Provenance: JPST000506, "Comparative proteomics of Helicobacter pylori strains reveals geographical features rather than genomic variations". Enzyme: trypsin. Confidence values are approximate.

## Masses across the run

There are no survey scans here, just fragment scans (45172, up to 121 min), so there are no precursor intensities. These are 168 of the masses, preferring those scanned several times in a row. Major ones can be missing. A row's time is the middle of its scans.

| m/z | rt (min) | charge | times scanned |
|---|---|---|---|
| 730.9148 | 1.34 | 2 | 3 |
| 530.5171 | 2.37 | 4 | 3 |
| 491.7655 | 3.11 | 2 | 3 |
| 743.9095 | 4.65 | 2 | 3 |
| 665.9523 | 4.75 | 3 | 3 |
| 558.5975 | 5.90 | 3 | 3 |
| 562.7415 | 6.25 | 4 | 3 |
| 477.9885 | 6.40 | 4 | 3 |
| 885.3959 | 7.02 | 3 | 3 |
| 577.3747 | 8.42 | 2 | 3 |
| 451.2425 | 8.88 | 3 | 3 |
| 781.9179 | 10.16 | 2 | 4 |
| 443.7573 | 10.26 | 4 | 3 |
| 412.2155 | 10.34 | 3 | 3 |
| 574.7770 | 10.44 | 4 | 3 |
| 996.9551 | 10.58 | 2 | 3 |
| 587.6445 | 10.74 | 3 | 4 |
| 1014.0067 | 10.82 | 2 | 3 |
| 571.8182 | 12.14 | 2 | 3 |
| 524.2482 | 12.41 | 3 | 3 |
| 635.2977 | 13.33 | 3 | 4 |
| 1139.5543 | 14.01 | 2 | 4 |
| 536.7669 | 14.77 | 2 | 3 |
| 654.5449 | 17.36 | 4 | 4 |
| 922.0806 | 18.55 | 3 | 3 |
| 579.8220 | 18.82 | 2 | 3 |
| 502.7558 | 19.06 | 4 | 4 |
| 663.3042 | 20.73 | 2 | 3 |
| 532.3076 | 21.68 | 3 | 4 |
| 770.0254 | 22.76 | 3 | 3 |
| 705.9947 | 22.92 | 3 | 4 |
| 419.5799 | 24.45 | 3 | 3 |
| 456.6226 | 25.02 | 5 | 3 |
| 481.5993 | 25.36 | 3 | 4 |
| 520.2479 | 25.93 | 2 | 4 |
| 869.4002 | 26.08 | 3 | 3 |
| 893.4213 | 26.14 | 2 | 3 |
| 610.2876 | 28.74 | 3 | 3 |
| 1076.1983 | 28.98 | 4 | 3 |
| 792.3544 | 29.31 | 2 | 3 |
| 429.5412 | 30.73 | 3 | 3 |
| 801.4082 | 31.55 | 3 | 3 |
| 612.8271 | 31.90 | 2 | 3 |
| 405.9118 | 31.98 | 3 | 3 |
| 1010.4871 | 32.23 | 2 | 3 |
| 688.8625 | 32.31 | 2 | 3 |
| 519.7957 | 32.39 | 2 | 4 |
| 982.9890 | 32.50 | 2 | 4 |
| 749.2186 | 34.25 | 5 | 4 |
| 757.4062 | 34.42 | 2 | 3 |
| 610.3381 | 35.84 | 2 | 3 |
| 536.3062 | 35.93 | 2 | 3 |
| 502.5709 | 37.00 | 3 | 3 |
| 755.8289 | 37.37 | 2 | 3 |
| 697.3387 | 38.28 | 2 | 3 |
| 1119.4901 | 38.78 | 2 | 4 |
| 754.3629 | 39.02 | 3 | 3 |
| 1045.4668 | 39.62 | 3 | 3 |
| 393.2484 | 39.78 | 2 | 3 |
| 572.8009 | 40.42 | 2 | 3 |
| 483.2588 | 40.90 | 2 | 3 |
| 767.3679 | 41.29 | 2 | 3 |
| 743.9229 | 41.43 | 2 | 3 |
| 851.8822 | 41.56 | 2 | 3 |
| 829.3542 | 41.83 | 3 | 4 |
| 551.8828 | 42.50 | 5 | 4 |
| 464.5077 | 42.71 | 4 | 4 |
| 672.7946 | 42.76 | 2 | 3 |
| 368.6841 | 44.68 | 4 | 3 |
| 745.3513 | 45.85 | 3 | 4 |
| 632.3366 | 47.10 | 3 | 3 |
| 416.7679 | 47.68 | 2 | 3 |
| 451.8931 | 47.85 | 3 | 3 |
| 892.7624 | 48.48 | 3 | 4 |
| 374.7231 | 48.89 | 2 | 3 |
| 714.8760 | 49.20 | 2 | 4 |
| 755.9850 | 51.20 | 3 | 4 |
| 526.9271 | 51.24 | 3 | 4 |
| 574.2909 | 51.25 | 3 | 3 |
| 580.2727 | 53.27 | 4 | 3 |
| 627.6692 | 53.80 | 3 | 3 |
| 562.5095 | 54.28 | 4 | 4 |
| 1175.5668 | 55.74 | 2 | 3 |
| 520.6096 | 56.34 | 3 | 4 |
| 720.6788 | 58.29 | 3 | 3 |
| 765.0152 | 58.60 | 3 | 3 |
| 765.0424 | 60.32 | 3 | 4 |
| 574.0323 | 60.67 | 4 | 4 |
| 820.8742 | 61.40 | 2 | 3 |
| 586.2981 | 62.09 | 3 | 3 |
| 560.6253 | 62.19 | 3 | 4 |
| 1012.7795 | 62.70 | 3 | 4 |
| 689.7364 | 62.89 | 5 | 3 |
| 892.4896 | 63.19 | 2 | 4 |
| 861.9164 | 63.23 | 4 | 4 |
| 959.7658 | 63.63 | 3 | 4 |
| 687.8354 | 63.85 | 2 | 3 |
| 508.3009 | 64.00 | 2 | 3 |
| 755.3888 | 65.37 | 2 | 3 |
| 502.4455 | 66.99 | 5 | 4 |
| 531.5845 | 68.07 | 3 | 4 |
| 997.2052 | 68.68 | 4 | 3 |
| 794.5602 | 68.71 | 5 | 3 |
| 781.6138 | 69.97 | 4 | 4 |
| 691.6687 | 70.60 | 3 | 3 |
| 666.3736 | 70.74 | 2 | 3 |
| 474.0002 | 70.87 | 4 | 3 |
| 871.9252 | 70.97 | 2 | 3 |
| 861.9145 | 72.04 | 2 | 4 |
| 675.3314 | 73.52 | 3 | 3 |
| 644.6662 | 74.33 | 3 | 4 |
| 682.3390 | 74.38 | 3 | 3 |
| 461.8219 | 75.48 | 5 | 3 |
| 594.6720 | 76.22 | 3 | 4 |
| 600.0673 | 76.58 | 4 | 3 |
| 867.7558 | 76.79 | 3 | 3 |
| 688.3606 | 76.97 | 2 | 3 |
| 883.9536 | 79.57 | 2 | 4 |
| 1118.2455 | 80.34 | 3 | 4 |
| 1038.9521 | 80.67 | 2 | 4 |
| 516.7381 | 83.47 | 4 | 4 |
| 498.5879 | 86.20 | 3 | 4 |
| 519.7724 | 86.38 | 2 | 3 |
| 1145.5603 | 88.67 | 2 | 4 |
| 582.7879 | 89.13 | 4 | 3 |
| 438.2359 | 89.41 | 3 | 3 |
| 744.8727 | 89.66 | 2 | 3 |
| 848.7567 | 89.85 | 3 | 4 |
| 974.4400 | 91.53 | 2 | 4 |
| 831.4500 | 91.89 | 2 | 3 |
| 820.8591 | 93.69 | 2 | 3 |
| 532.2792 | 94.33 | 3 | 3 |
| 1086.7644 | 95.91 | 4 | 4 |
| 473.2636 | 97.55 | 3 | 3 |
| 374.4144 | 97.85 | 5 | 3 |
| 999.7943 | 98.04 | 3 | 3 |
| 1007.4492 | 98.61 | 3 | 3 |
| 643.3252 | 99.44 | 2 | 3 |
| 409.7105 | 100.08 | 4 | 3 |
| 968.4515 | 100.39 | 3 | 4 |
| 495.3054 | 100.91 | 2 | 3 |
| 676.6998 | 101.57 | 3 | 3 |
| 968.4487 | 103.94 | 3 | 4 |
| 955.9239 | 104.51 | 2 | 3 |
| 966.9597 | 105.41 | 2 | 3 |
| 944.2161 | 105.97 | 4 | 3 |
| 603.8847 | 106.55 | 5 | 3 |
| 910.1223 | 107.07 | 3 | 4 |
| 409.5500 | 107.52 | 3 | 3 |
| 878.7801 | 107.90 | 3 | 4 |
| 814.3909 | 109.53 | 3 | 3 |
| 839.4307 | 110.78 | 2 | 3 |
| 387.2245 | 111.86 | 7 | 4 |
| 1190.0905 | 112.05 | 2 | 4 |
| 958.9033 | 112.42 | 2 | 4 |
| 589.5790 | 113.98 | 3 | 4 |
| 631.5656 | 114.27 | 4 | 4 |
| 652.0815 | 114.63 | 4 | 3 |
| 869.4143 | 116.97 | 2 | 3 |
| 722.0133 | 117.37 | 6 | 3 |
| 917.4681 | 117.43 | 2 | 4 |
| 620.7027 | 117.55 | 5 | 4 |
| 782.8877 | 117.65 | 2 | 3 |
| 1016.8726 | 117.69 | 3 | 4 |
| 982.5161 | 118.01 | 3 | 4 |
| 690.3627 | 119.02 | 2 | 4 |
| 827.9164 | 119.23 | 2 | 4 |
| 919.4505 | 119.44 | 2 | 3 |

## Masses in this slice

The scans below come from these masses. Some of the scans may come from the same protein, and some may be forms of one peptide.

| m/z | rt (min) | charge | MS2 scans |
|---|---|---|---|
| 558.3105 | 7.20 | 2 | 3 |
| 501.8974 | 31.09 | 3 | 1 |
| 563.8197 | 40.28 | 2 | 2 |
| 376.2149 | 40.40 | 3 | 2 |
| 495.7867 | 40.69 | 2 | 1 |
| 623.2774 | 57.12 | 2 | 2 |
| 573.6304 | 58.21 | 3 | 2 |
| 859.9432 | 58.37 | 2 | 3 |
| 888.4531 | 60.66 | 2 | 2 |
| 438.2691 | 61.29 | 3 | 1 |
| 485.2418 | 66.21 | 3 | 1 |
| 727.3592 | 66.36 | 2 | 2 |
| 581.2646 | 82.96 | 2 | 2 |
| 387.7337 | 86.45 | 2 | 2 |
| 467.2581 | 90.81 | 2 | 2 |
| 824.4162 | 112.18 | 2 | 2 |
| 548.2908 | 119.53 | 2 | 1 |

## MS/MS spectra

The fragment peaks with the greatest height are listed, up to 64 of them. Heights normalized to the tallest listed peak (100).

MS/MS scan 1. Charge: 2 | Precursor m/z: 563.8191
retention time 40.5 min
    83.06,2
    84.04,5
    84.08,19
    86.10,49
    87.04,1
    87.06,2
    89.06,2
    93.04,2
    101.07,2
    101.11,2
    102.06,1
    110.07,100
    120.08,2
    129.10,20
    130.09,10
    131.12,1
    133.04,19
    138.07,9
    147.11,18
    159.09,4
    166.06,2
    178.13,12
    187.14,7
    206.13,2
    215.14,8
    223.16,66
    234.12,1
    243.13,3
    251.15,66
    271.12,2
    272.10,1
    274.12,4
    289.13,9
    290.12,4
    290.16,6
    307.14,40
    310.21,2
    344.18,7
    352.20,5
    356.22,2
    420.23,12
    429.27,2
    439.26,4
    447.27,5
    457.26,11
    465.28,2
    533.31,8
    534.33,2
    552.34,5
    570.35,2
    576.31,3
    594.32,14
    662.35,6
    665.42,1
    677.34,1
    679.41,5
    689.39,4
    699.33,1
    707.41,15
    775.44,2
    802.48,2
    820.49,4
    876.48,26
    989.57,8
Assignments:
147.11	y1
307.14	y2
420.23	y3
533.31	y4
662.35	y5
775.44	y6
876.48	y7
989.57	y8
251.15	b2
352.20	b3
465.28	b4
594.32	b5
707.41	b6
820.49	b7
129.10	y1-H2O
130.09	y1-NH3
289.13	y2-H2O
290.12	y2-NH3
447.27	b4-H2O
576.31	b5-H2O
689.39	b6-H2O
802.48	b7-H2O
223.16	a2
679.41	a6
187.14	int. LT-CO
215.14	int. LT
243.13	int. IE
274.12	int. LC(+57.02)
344.18	int. TIE
356.22	int. IEL
457.26	int. LTIE
84.04	imm E-H2O
84.08	imm K-NH3
86.10	imm L/I
101.11	imm K
102.06	imm E
110.07	imm H
133.04	imm C(cam)
Matches:
* HLTIELLC(+57.02)K - high

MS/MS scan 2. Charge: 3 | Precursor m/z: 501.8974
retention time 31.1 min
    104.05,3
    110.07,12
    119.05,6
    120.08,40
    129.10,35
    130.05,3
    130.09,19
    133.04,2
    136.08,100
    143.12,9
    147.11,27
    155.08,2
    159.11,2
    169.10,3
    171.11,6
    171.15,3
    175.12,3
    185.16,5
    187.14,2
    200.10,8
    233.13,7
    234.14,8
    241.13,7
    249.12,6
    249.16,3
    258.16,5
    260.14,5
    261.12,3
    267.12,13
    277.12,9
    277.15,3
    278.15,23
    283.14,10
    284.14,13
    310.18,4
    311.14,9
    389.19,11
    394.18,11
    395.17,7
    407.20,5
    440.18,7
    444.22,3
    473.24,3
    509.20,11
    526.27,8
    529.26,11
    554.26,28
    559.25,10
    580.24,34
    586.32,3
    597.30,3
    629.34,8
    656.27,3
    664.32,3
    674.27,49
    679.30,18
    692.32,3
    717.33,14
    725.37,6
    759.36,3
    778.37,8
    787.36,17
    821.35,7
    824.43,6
Assignments:
147.11	y1
278.15	y2
407.20	y3
554.26	y4
717.33	y5
258.16	b2
444.22	b4
559.25	b5
674.27	b6
787.36	b7
129.10	y1-H2O
130.09	y1-NH3
260.14	y2-H2O
261.12	y2-NH3
389.19	y3-H2O
241.13	b2-NH3
656.27	b6-H2O
759.36	a7
249.12	int. FE-CO
249.16	int. LY-CO
277.12	int. FE
277.15	int. LY
283.14	int. YF-CO
311.14	int. YF
440.18	int. YFE
104.05	imm M
120.08	imm F
136.08	imm Y
Matches:
* TREGN(+0.98)DLYFEMK - high

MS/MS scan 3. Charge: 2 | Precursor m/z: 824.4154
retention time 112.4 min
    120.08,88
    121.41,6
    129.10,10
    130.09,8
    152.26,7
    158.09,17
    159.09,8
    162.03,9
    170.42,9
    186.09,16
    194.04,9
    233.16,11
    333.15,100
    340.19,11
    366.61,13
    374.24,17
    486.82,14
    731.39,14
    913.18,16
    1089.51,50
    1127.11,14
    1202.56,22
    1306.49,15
Assignments:
374.24	y3
731.39	y6
1089.51	y9
186.09	b2
333.15	b3
129.10	y1-H2O
130.09	y1-NH3
158.09	a2
120.08	imm F
Matches:
* NAFILENDDEINLK - fairly high

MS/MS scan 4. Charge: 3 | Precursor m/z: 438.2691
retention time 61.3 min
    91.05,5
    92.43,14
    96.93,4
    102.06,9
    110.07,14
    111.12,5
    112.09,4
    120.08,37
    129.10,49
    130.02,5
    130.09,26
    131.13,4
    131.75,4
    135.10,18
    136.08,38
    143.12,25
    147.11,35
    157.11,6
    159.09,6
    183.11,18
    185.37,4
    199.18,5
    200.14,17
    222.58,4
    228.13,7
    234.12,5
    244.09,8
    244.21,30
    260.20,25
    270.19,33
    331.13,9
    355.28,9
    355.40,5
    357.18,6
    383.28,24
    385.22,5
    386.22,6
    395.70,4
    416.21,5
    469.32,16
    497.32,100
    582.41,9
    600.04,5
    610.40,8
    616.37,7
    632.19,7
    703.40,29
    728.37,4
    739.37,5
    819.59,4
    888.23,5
Assignments:
147.11	y1
260.20	y2
616.37	y5
703.40	y6
270.19	b2
383.28	b3
497.32	b4
610.40	b5
129.10	y1-H2O
130.09	y1-NH3
355.28	a3
469.32	a4
582.41	a5
200.14	int. IN-CO
228.13	int. IN
244.09	int. EN
331.13	int. SEN
357.18	int. ENI
102.06	imm E
112.09	imm R-NH3
Matches:
* RLINLSENILK - high

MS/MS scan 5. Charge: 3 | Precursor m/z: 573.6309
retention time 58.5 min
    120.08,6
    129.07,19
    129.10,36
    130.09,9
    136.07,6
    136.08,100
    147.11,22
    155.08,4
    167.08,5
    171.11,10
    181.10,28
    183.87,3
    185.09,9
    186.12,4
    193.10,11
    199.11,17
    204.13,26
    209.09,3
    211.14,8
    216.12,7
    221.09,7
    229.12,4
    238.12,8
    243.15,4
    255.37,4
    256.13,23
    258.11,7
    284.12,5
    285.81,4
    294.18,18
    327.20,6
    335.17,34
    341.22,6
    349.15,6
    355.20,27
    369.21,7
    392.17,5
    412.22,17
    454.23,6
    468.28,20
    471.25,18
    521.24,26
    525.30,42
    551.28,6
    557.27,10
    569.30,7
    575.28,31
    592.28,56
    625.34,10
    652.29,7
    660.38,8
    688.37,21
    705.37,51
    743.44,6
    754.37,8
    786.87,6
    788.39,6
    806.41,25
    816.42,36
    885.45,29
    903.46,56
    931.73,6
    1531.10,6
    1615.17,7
Assignments:
147.11	y1
204.13	y2
335.17	y3
521.24	y5
592.28	y6
806.41	y8
903.46	y9
211.14	b2
369.21	b4
468.28	b5
525.30	b6
688.37	b7
129.10	y1-H2O
130.09	y1-NH3
186.12	y2-H2O
788.39	y8-H2O
885.45	y9-H2O
341.22	a4
660.38	a7
129.07	int. AG
167.08	int. PS-H2O
171.11	int. AV
181.10	int. PT-H2O
185.09	int. PS
193.10	int. GY-CO
199.11	int. PT
221.09	int. GY
238.12	int. PSA-H2O
256.13	int. PSA
258.11	int. AGE
349.15	int. GYQ
355.20	int. PSAV
412.22	int. PSAVG
575.28	int. PSAVGY
136.08	imm Y
Matches:
* IPSAVGYQPTLAGEMGK - high

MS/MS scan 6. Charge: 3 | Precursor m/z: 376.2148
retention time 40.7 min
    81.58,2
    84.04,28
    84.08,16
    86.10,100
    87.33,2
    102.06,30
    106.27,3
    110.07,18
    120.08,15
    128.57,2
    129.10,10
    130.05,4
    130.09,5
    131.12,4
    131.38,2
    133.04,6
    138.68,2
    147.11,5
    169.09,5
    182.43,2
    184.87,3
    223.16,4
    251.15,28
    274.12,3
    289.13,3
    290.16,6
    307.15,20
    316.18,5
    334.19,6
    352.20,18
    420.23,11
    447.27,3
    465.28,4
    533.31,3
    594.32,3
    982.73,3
Same neutral mass as scan 1, at another charge and at about the same time. Recurring here: scan 1's b2, b3, b4, b5, y1, y2, y3 and y4.
Assignments:
147.11	y1
307.15	y2
420.23	y3
533.31	y4
251.15	b2
352.20	b3
465.28	b4
594.32	b5
129.10	y1-H2O
130.09	y1-NH3
289.13	y2-H2O
334.19	b3-H2O
447.27	b4-H2O
223.16	a2
274.12	int. LC(+57.02)
84.04	imm E-H2O
84.08	imm K-NH3
86.10	imm L/I
102.06	imm E
110.07	imm H
133.04	imm C(cam)
Matches:
* HLTIELLC(+57.02)K - high

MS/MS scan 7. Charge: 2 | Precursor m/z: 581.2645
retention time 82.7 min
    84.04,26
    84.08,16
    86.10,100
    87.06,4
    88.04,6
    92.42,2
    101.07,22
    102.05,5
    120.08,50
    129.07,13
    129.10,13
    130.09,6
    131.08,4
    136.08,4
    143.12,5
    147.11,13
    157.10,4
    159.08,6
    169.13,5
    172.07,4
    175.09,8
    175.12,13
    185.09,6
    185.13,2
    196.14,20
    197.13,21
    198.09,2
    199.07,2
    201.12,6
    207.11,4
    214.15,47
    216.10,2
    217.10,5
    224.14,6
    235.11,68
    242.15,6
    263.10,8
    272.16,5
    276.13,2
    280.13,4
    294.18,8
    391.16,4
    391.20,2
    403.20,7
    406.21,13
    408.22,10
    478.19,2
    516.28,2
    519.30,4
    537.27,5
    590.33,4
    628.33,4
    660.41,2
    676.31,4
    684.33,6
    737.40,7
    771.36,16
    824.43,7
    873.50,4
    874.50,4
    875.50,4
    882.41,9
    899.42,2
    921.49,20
Assignments:
147.11	y1
294.18	y2
408.22	y3
537.27	y4
684.33	y5
771.36	y6
899.42	y7
263.10	b2
391.16	b3
478.19	b4
129.10	y1-H2O
130.09	y1-NH3
391.20	y3-NH3
882.41	y7-NH3
88.04	a1
235.11	a2
84.04	imm E-H2O
84.08	imm K-NH3
87.06	imm N
101.07	imm Q
102.05	imm E
120.08	imm F
Matches:
* DFQSFENFK - high
Looks chimeric with: QIPSFAIC(+57.02)VK [z=2] - b2 242.15, y3 406.21, y4 519.30, y5 590.33, y6 737.40, y7 824.43, y8 921.49

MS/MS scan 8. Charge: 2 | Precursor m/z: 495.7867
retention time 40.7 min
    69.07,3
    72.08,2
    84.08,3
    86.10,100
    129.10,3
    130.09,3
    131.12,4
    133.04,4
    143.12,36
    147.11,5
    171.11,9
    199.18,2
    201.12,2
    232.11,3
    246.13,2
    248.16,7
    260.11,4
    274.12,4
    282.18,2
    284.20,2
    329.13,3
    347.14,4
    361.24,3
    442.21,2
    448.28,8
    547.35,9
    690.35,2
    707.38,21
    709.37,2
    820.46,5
Assignments:
147.11	y1
248.16	y2
361.24	y3
448.28	y4
547.35	y5
707.38	y6
820.46	y7
171.11	b2
284.20	b3
129.10	y1-H2O
130.09	y1-NH3
690.35	y6-NH3
143.12	a2
201.12	int. SL
232.11	int. C(+57.02)V-CO
246.13	int. IC(+57.02)-CO
260.11	int. C(+57.02)V
274.12	int. IC(+57.02)
329.13	int. C(+57.02)VS-H2O
347.14	int. C(+57.02)VS
72.08	imm V
84.08	imm K-NH3
86.10	imm L/I
133.04	imm C(cam)
Matches:
* GLIC(+57.02)VSLTK - high

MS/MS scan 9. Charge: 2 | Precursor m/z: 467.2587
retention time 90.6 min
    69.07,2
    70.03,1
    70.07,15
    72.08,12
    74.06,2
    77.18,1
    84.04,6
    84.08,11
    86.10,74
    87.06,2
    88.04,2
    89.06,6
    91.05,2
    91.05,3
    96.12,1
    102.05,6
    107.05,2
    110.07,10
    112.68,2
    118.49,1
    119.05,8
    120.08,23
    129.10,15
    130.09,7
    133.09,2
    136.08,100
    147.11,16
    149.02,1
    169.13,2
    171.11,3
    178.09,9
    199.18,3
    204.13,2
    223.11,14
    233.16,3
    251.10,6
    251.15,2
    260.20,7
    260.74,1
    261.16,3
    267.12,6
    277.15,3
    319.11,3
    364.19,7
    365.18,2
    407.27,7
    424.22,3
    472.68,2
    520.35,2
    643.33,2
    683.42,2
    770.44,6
Assignments:
147.11	y1
260.20	y2
407.27	y3
520.35	y4
683.42	y5
770.44	y6
251.10	b2
129.10	y1-H2O
130.09	y1-NH3
223.11	a2
233.16	int. LF-CO
261.16	int. LF
277.15	int. YL
364.19	int. SYL
424.22	int. YLF
84.08	imm K-NH3
86.10	imm L/I
120.08	imm F
136.08	imm Y
Matches:
* YSYLFLK - high

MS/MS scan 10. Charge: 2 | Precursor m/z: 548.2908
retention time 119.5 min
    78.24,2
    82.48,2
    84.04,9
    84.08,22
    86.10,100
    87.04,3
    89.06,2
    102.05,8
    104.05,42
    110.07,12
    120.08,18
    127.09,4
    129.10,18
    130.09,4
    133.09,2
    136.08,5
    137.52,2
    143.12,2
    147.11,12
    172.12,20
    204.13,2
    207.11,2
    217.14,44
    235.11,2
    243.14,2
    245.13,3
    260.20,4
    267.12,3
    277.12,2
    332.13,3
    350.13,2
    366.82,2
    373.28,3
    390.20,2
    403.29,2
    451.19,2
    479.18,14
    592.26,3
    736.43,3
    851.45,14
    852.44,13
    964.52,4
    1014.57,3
Assignments:
147.11	y1
260.20	y2
373.28	y3
736.43	y6
851.45	y7
245.13	b2
129.10	y1-H2O
130.09	y1-NH3
217.14	a2
207.11	int. SF-CO
235.11	int. SF
243.14	int. EI
277.12	int. FE
390.20	int. FEI
479.18	int. DSFE
84.04	imm E-H2O
84.08	imm K-NH3
86.10	imm L/I
102.05	imm E
104.05	imm M
120.08	imm F
Matches:
* MLDSFEILK - high

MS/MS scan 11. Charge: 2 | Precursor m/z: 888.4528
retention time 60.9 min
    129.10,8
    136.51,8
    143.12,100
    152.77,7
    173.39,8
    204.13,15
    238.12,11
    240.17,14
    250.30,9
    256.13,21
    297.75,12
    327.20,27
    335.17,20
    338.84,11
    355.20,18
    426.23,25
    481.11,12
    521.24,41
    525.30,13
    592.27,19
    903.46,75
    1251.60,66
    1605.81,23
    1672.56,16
Against scan 5, the neutral mass is about 57.02 Da heavier. The peaks in common include scan 5's y2, y3, y5, y6 and y9. Moved by the same mass: that scan's b4 to 426.23, b5 to 525.30.
Assignments:
204.13	y2
335.17	y3
521.24	y5
592.27	y6
903.46	y9
1251.60	y12
1605.81	y16
355.20	b3
426.23	b4
525.30	b5
129.10	y1-H2O
143.12	a1
240.17	a2
327.20	a3
238.12	int. PSA-H2O
256.13	int. PSA
Matches:
* (+57.02)-IPSAVGYQPTLAGEMGK - fairly high

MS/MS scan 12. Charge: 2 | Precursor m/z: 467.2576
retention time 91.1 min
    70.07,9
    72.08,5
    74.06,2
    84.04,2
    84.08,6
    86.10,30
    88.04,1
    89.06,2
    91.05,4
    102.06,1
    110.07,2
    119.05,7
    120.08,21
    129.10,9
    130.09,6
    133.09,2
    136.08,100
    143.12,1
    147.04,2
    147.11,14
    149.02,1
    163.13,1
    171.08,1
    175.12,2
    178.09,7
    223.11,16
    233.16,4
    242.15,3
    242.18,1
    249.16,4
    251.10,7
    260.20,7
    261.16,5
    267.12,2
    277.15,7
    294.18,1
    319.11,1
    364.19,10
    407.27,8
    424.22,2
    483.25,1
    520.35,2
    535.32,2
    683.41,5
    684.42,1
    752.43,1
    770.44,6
The same precursor as scan 9. Recurring here: that scan's b2, y1, y2, y3, y4, y5 and y6.
Assignments:
147.11	y1
260.20	y2
407.27	y3
520.35	y4
683.41	y5
770.44	y6
251.10	b2
129.10	y1-H2O
130.09	y1-NH3
242.18	y2-H2O
752.43	y6-H2O
223.11	a2
233.16	int. LF-CO
249.16	int. YL-CO
261.16	int. LF
277.15	int. YL
364.19	int. SYL
424.22	int. YLF
84.08	imm K-NH3
86.10	imm L/I
120.08	imm F
136.08	imm Y
Matches:
* YSYLFLK - high

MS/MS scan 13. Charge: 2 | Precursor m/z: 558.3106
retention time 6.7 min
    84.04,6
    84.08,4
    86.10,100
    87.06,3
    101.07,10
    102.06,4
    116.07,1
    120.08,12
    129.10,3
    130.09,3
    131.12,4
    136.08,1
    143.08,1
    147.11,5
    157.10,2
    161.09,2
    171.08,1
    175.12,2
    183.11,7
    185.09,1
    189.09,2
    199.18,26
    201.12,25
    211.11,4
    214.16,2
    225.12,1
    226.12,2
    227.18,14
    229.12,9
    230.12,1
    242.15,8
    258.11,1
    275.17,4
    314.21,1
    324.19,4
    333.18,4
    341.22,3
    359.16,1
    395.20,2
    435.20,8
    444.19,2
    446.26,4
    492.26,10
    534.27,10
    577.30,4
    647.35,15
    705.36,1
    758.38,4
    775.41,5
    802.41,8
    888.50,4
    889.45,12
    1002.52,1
Assignments:
147.11	y1
333.18	y3
446.26	y4
577.30	y5
705.36	y6
802.41	y7
889.45	y8
1002.52	y9
227.18	b2
314.21	b3
129.10	y1-H2O
130.09	y1-NH3
199.18	a2
157.10	int. SP-CO
183.11	int. LS-H2O
185.09	int. SP
201.12	int. LS
226.12	int. PQ
444.19	int. SPQM
84.04	imm E-H2O
84.08	imm K-NH3
86.10	imm L/I
101.07	imm Q
102.06	imm E
Matches:
* ILSPQMIGEK - high

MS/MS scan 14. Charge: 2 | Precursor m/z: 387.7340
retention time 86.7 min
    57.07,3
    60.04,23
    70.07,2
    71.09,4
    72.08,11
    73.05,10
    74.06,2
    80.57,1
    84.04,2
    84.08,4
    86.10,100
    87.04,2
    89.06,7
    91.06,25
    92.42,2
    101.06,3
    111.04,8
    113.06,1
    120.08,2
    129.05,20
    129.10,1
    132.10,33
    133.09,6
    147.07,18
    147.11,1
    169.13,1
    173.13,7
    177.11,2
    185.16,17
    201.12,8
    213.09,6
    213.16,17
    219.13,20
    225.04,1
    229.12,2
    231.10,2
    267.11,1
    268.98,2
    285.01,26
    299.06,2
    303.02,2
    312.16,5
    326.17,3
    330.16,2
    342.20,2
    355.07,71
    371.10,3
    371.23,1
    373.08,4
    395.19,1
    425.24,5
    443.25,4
Assignments:
132.10	y1
219.13	y2
213.16	b2
342.20	b3
443.25	b4
201.12	y2-H2O
425.24	b4-H2O
185.16	a2
213.09	int. ET-H2O
229.12	int. VE
231.10	int. ET
60.04	imm S
72.08	imm V
74.06	imm T
84.04	imm E-H2O
86.10	imm L/I
Matches:
* LVETISL - medium

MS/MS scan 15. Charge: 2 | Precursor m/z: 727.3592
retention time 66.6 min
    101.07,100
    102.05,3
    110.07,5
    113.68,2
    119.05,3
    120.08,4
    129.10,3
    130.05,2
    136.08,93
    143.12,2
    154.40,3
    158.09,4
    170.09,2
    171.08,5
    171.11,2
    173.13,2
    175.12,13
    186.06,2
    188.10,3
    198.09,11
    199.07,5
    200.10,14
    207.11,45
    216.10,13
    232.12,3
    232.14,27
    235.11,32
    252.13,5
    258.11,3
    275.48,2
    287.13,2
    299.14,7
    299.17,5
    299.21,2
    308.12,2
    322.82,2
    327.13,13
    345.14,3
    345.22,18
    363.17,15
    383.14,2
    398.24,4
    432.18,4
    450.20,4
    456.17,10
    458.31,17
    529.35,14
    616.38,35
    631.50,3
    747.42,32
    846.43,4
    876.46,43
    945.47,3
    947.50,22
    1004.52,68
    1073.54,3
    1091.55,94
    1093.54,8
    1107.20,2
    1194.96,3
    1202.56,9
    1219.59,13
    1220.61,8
Assignments:
175.12	y1
232.14	y2
345.22	y3
458.31	y4
529.35	y5
616.38	y6
747.42	y7
876.46	y8
947.50	y9
1004.52	y10
1091.55	y11
235.11	b2
363.17	b3
450.20	b4
158.09	y1-NH3
1073.54	y11-H2O
207.11	a2
143.12	int. LG-CO
171.11	int. LG
188.10	int. QS-CO
198.09	int. QS-H2O
200.10	int. AQ
216.10	int. QS
258.11	int. GAE
287.13	int. AQS
345.14	int. SGAE
101.07	imm Q
102.05	imm E
136.08	imm Y
Matches:
* YAQSGAEMSALLGR - high

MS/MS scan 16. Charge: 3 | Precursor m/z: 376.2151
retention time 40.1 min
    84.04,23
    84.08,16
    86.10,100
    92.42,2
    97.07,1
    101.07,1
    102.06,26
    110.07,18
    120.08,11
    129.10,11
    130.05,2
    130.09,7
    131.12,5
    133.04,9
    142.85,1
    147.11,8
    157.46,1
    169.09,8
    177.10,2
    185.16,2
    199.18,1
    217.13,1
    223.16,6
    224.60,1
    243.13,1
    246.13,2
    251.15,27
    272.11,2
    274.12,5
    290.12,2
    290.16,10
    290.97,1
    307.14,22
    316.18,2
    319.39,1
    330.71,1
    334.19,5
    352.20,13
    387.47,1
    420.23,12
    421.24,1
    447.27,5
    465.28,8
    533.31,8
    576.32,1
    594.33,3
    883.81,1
Same neutral mass as scan 1, at another charge and at about the same time. The peaks in common include that scan's b2, b3, b4, b5, y1, y2, y3 and y4.
Assignments:
147.11	y1
307.14	y2
420.23	y3
533.31	y4
251.15	b2
352.20	b3
465.28	b4
594.33	b5
129.10	y1-H2O
130.09	y1-NH3
290.12	y2-NH3
334.19	b3-H2O
447.27	b4-H2O
576.32	b5-H2O
223.16	a2
243.13	int. IE
246.13	int. LC(+57.02)-CO
274.12	int. LC(+57.02)
84.04	imm E-H2O
84.08	imm K-NH3
86.10	imm L/I
102.06	imm E
110.07	imm H
133.04	imm C(cam)
Matches:
* HLTIELLC(+57.02)K - high

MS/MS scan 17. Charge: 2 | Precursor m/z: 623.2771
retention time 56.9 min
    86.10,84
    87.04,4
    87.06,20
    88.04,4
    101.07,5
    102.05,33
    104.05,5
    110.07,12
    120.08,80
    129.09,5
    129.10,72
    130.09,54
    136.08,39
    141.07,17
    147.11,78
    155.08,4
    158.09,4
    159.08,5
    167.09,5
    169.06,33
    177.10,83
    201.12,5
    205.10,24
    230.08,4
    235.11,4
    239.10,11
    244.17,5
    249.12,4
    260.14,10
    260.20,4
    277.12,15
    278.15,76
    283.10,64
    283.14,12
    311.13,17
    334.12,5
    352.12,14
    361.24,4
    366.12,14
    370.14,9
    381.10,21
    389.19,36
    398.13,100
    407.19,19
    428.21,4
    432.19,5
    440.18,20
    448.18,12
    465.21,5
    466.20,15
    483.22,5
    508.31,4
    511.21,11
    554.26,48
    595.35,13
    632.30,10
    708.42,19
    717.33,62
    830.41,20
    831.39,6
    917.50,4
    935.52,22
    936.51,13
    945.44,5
Compared with scan 2, the neutral mass is about 258.13 Da lighter. The peaks in common include scan 2's y1, y2, y3, y4 and y5.
Assignments:
147.11	y1
278.15	y2
407.19	y3
554.26	y4
717.33	y5
830.41	y6
945.44	y7
129.10	y1-H2O
130.09	y1-NH3
260.14	y2-H2O
389.19	y3-H2O
169.06	b2-H2O
283.10	b3-H2O
398.13	b4-H2O
511.21	b5-H2O
102.05	a1
159.08	a2
230.08	int. ND
249.12	int. FE-CO
277.12	int. FE
440.18	int. YFE
86.10	imm L/I
87.06	imm N
88.04	imm D
104.05	imm M
120.08	imm F
136.08	imm Y
Matches:
* EGNDLYFEMK - high

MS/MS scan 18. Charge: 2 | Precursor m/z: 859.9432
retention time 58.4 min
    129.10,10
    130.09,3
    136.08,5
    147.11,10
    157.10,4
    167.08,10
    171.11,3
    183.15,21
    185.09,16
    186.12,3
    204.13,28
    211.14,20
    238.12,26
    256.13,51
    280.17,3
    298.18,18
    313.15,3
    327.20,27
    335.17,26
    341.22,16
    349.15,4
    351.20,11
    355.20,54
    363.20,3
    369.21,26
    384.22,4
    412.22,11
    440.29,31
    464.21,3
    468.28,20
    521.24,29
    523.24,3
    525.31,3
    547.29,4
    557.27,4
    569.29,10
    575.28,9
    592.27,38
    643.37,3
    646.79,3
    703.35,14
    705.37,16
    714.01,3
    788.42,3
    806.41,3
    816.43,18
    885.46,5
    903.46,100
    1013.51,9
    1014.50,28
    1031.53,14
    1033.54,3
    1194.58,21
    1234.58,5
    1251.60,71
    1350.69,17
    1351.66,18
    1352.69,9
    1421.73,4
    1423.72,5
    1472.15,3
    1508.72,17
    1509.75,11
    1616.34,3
Same neutral mass as scan 5, at another charge and at about the same time. Recurring here: that scan's b6, y1, y2, y3, y5, y6, y8 and y9.
Assignments:
147.11	y1
204.13	y2
335.17	y3
464.21	y4
521.24	y5
592.27	y6
705.37	y7
806.41	y8
903.46	y9
1031.53	y10
1194.58	y11
1251.60	y12
1350.69	y13
1421.73	y14
1508.72	y15
211.14	b2
298.18	b3
369.21	b4
468.28	b5
525.31	b6
816.43	b8
129.10	y1-H2O
130.09	y1-NH3
186.12	y2-H2O
885.46	y9-H2O
1013.51	y10-H2O
1014.50	y10-NH3
1234.58	y12-NH3
280.17	b3-H2O
351.20	b4-H2O
183.15	a2
341.22	a4
440.29	a5
157.10	int. VG
167.08	int. PS-H2O
171.11	int. AV
185.09	int. PS
238.12	int. PSA-H2O
256.13	int. PSA
349.15	int. GYQ
355.20	int. PSAV
412.22	int. PSAVG
569.29	int. PTLAGE
575.28	int. PSAVGY
136.08	imm Y
Matches:
* IPSAVGYQPTLAGEMGK - high

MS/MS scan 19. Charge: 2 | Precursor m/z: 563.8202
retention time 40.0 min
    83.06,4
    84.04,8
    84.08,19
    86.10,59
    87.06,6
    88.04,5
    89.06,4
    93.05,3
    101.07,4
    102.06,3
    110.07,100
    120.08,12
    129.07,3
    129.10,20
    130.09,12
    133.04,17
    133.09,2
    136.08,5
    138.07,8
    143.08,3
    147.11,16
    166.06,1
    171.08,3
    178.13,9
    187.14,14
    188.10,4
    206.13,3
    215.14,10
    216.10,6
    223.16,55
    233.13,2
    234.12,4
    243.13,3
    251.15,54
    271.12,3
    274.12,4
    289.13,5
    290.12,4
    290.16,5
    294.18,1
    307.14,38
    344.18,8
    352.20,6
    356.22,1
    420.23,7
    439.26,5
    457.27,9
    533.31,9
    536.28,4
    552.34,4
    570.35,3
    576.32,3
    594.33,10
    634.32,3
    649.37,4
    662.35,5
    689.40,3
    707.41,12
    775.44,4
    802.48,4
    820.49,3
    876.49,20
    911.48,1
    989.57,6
The same precursor as scan 1. Recurring here: scan 1's y1, y2, y3, y4, y5, y6, y7 and y8.
Assignments:
147.11	y1
307.14	y2
420.23	y3
533.31	y4
662.35	y5
775.44	y6
876.49	y7
989.57	y8
251.15	b2
352.20	b3
594.33	b5
707.41	b6
820.49	b7
129.10	y1-H2O
130.09	y1-NH3
289.13	y2-H2O
290.12	y2-NH3
576.32	b5-H2O
689.40	b6-H2O
802.48	b7-H2O
223.16	a2
187.14	int. LT-CO
215.14	int. LT
243.13	int. IE
274.12	int. LC(+57.02)
344.18	int. TIE
356.22	int. IEL
457.27	int. LTIE
84.04	imm E-H2O
84.08	imm K-NH3
86.10	imm L/I
102.06	imm E
110.07	imm H
133.04	imm C(cam)
Matches:
* HLTIELLC(+57.02)K - high

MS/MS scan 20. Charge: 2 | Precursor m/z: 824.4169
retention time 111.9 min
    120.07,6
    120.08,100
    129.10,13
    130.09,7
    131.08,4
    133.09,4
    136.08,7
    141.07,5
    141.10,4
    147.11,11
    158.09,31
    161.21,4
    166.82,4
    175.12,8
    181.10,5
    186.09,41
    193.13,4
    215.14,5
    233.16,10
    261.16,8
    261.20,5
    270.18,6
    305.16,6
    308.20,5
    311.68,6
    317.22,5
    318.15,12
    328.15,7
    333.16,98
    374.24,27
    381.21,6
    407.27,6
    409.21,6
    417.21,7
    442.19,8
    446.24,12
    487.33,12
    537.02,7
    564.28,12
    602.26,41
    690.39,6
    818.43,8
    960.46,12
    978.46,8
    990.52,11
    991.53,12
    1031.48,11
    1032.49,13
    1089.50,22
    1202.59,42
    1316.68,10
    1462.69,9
The same precursor as scan 3. The peaks in common include that scan's b2, b3, y3 and y9.
Assignments:
147.11	y1
374.24	y3
487.33	y4
960.46	y8
1089.50	y9
1202.59	y10
186.09	b2
333.16	b3
446.24	b4
129.10	y1-H2O
130.09	y1-NH3
158.09	a2
305.16	a3
233.16	int. FI-CO
261.16	int. FI
120.08	imm F
Matches:
* NAFILENDDEINLK - high

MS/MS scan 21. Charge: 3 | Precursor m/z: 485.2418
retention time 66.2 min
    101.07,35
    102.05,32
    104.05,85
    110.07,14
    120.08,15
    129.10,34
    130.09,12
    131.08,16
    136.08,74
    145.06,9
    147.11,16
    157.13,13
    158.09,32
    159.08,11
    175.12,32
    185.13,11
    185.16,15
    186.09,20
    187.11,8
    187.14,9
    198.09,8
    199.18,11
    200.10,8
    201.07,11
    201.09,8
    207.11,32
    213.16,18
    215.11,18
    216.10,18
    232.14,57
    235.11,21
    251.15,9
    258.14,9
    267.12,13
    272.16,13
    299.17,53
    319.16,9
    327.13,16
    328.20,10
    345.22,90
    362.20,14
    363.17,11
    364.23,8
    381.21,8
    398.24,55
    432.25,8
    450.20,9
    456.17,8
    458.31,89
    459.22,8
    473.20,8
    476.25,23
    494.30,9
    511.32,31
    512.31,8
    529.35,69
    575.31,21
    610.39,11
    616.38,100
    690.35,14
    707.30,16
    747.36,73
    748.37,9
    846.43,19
Same neutral mass as scan 15, in a different charge state and at about the same time. The peaks in common include scan 15's b3, b4, y1, y2, y3, y4, y5 and y6.
Assignments:
175.12	y1
232.14	y2
345.22	y3
458.31	y4
529.35	y5
616.38	y6
235.11	b2
363.17	b3
450.20	b4
707.30	b7
158.09	y1-NH3
215.11	y2-NH3
328.20	y3-NH3
512.31	y5-NH3
207.11	a2
131.08	int. SA-CO
145.06	int. SG
157.13	int. AL-CO
159.08	int. SA
185.13	int. AL
198.09	int. QS-H2O
200.10	int. AQ
201.09	int. AE
216.10	int. QS
272.16	int. SAL
101.07	imm Q
102.05	imm E
104.05	imm M
136.08	imm Y
Matches:
* YAQSGAEMSALLGR - high
Looks chimeric with: NAIVLVVGDVNSQK [z=3] - y1 147.11, b2 186.09, b3 299.17, y3 362.20, b4 398.24, y4 476.25, y5 575.31, b6 610.39, y8 846.43

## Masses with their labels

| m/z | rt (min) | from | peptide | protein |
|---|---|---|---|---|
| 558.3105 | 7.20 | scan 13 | ILSPQMIGEK | atpD |
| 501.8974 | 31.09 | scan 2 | TREGN(+0.98)DLYFEMK | atpD |
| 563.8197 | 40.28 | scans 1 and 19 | HLTIELLC(+57.02)K | ribB |
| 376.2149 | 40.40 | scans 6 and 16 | HLTIELLC(+57.02)K | ribB |
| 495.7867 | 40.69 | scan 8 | GLIC(+57.02)VSLTK | ribB |
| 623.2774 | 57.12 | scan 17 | EGNDLYFEMK | atpD |
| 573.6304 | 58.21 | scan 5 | IPSAVGYQPTLAGEMGK | atpD |
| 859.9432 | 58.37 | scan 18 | IPSAVGYQPTLAGEMGK | atpD |
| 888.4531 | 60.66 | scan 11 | (+57.02)-IPSAVGYQPTLAGEMGK | atpD |
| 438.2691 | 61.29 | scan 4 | RLINLSENILK | a variant or close relative of 3-methyladenine DNA glycosylase (A0A2A6RT93) |
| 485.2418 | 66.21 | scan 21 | YAQSGAEMSALLGR | atpD |
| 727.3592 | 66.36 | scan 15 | YAQSGAEMSALLGR | atpD |
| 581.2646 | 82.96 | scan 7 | DFQSFENFK | 3-methyladenine DNA glycosylase (A0A2A6RT93) |
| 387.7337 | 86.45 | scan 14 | LVETISL (uncertain) | ribB, if the peptide is right |
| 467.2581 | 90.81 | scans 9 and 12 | YSYLFLK | 3-methyladenine DNA glycosylase (A0A2A6RT93) |
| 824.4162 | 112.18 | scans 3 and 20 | NAFILENDDEINLK | 3-methyladenine DNA glycosylase (A0A2A6RT93) |
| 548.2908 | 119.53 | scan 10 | MLDSFEILK | 3-methyladenine DNA glycosylase (A0A2A6RT93) |

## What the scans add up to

- Scans 1, 6, 8, 16 and 19: 2 peptides of 3,4-dihydroxy-2-butanone 4-phosphate synthase (ribB, A0A1Q9J9M0). These scans cover residues 54-62 and 104-112 of its 344 residues. Scan 14 may belong here too.
- Scans 2, 5, 11, 13, 15, 17, 18 and 21: 5 peptides of ATP synthase subunit beta (atpD, P55988). These scans cover residues 189-200, 254-284 and 350-359 of its 469 residues.
- Scans 3, 4, 7, 9, 10, 12 and 20: 5 peptides of 3-methyladenine DNA glycosylase (EGV97_05195, A0A2A6RT93) or of its close relatives.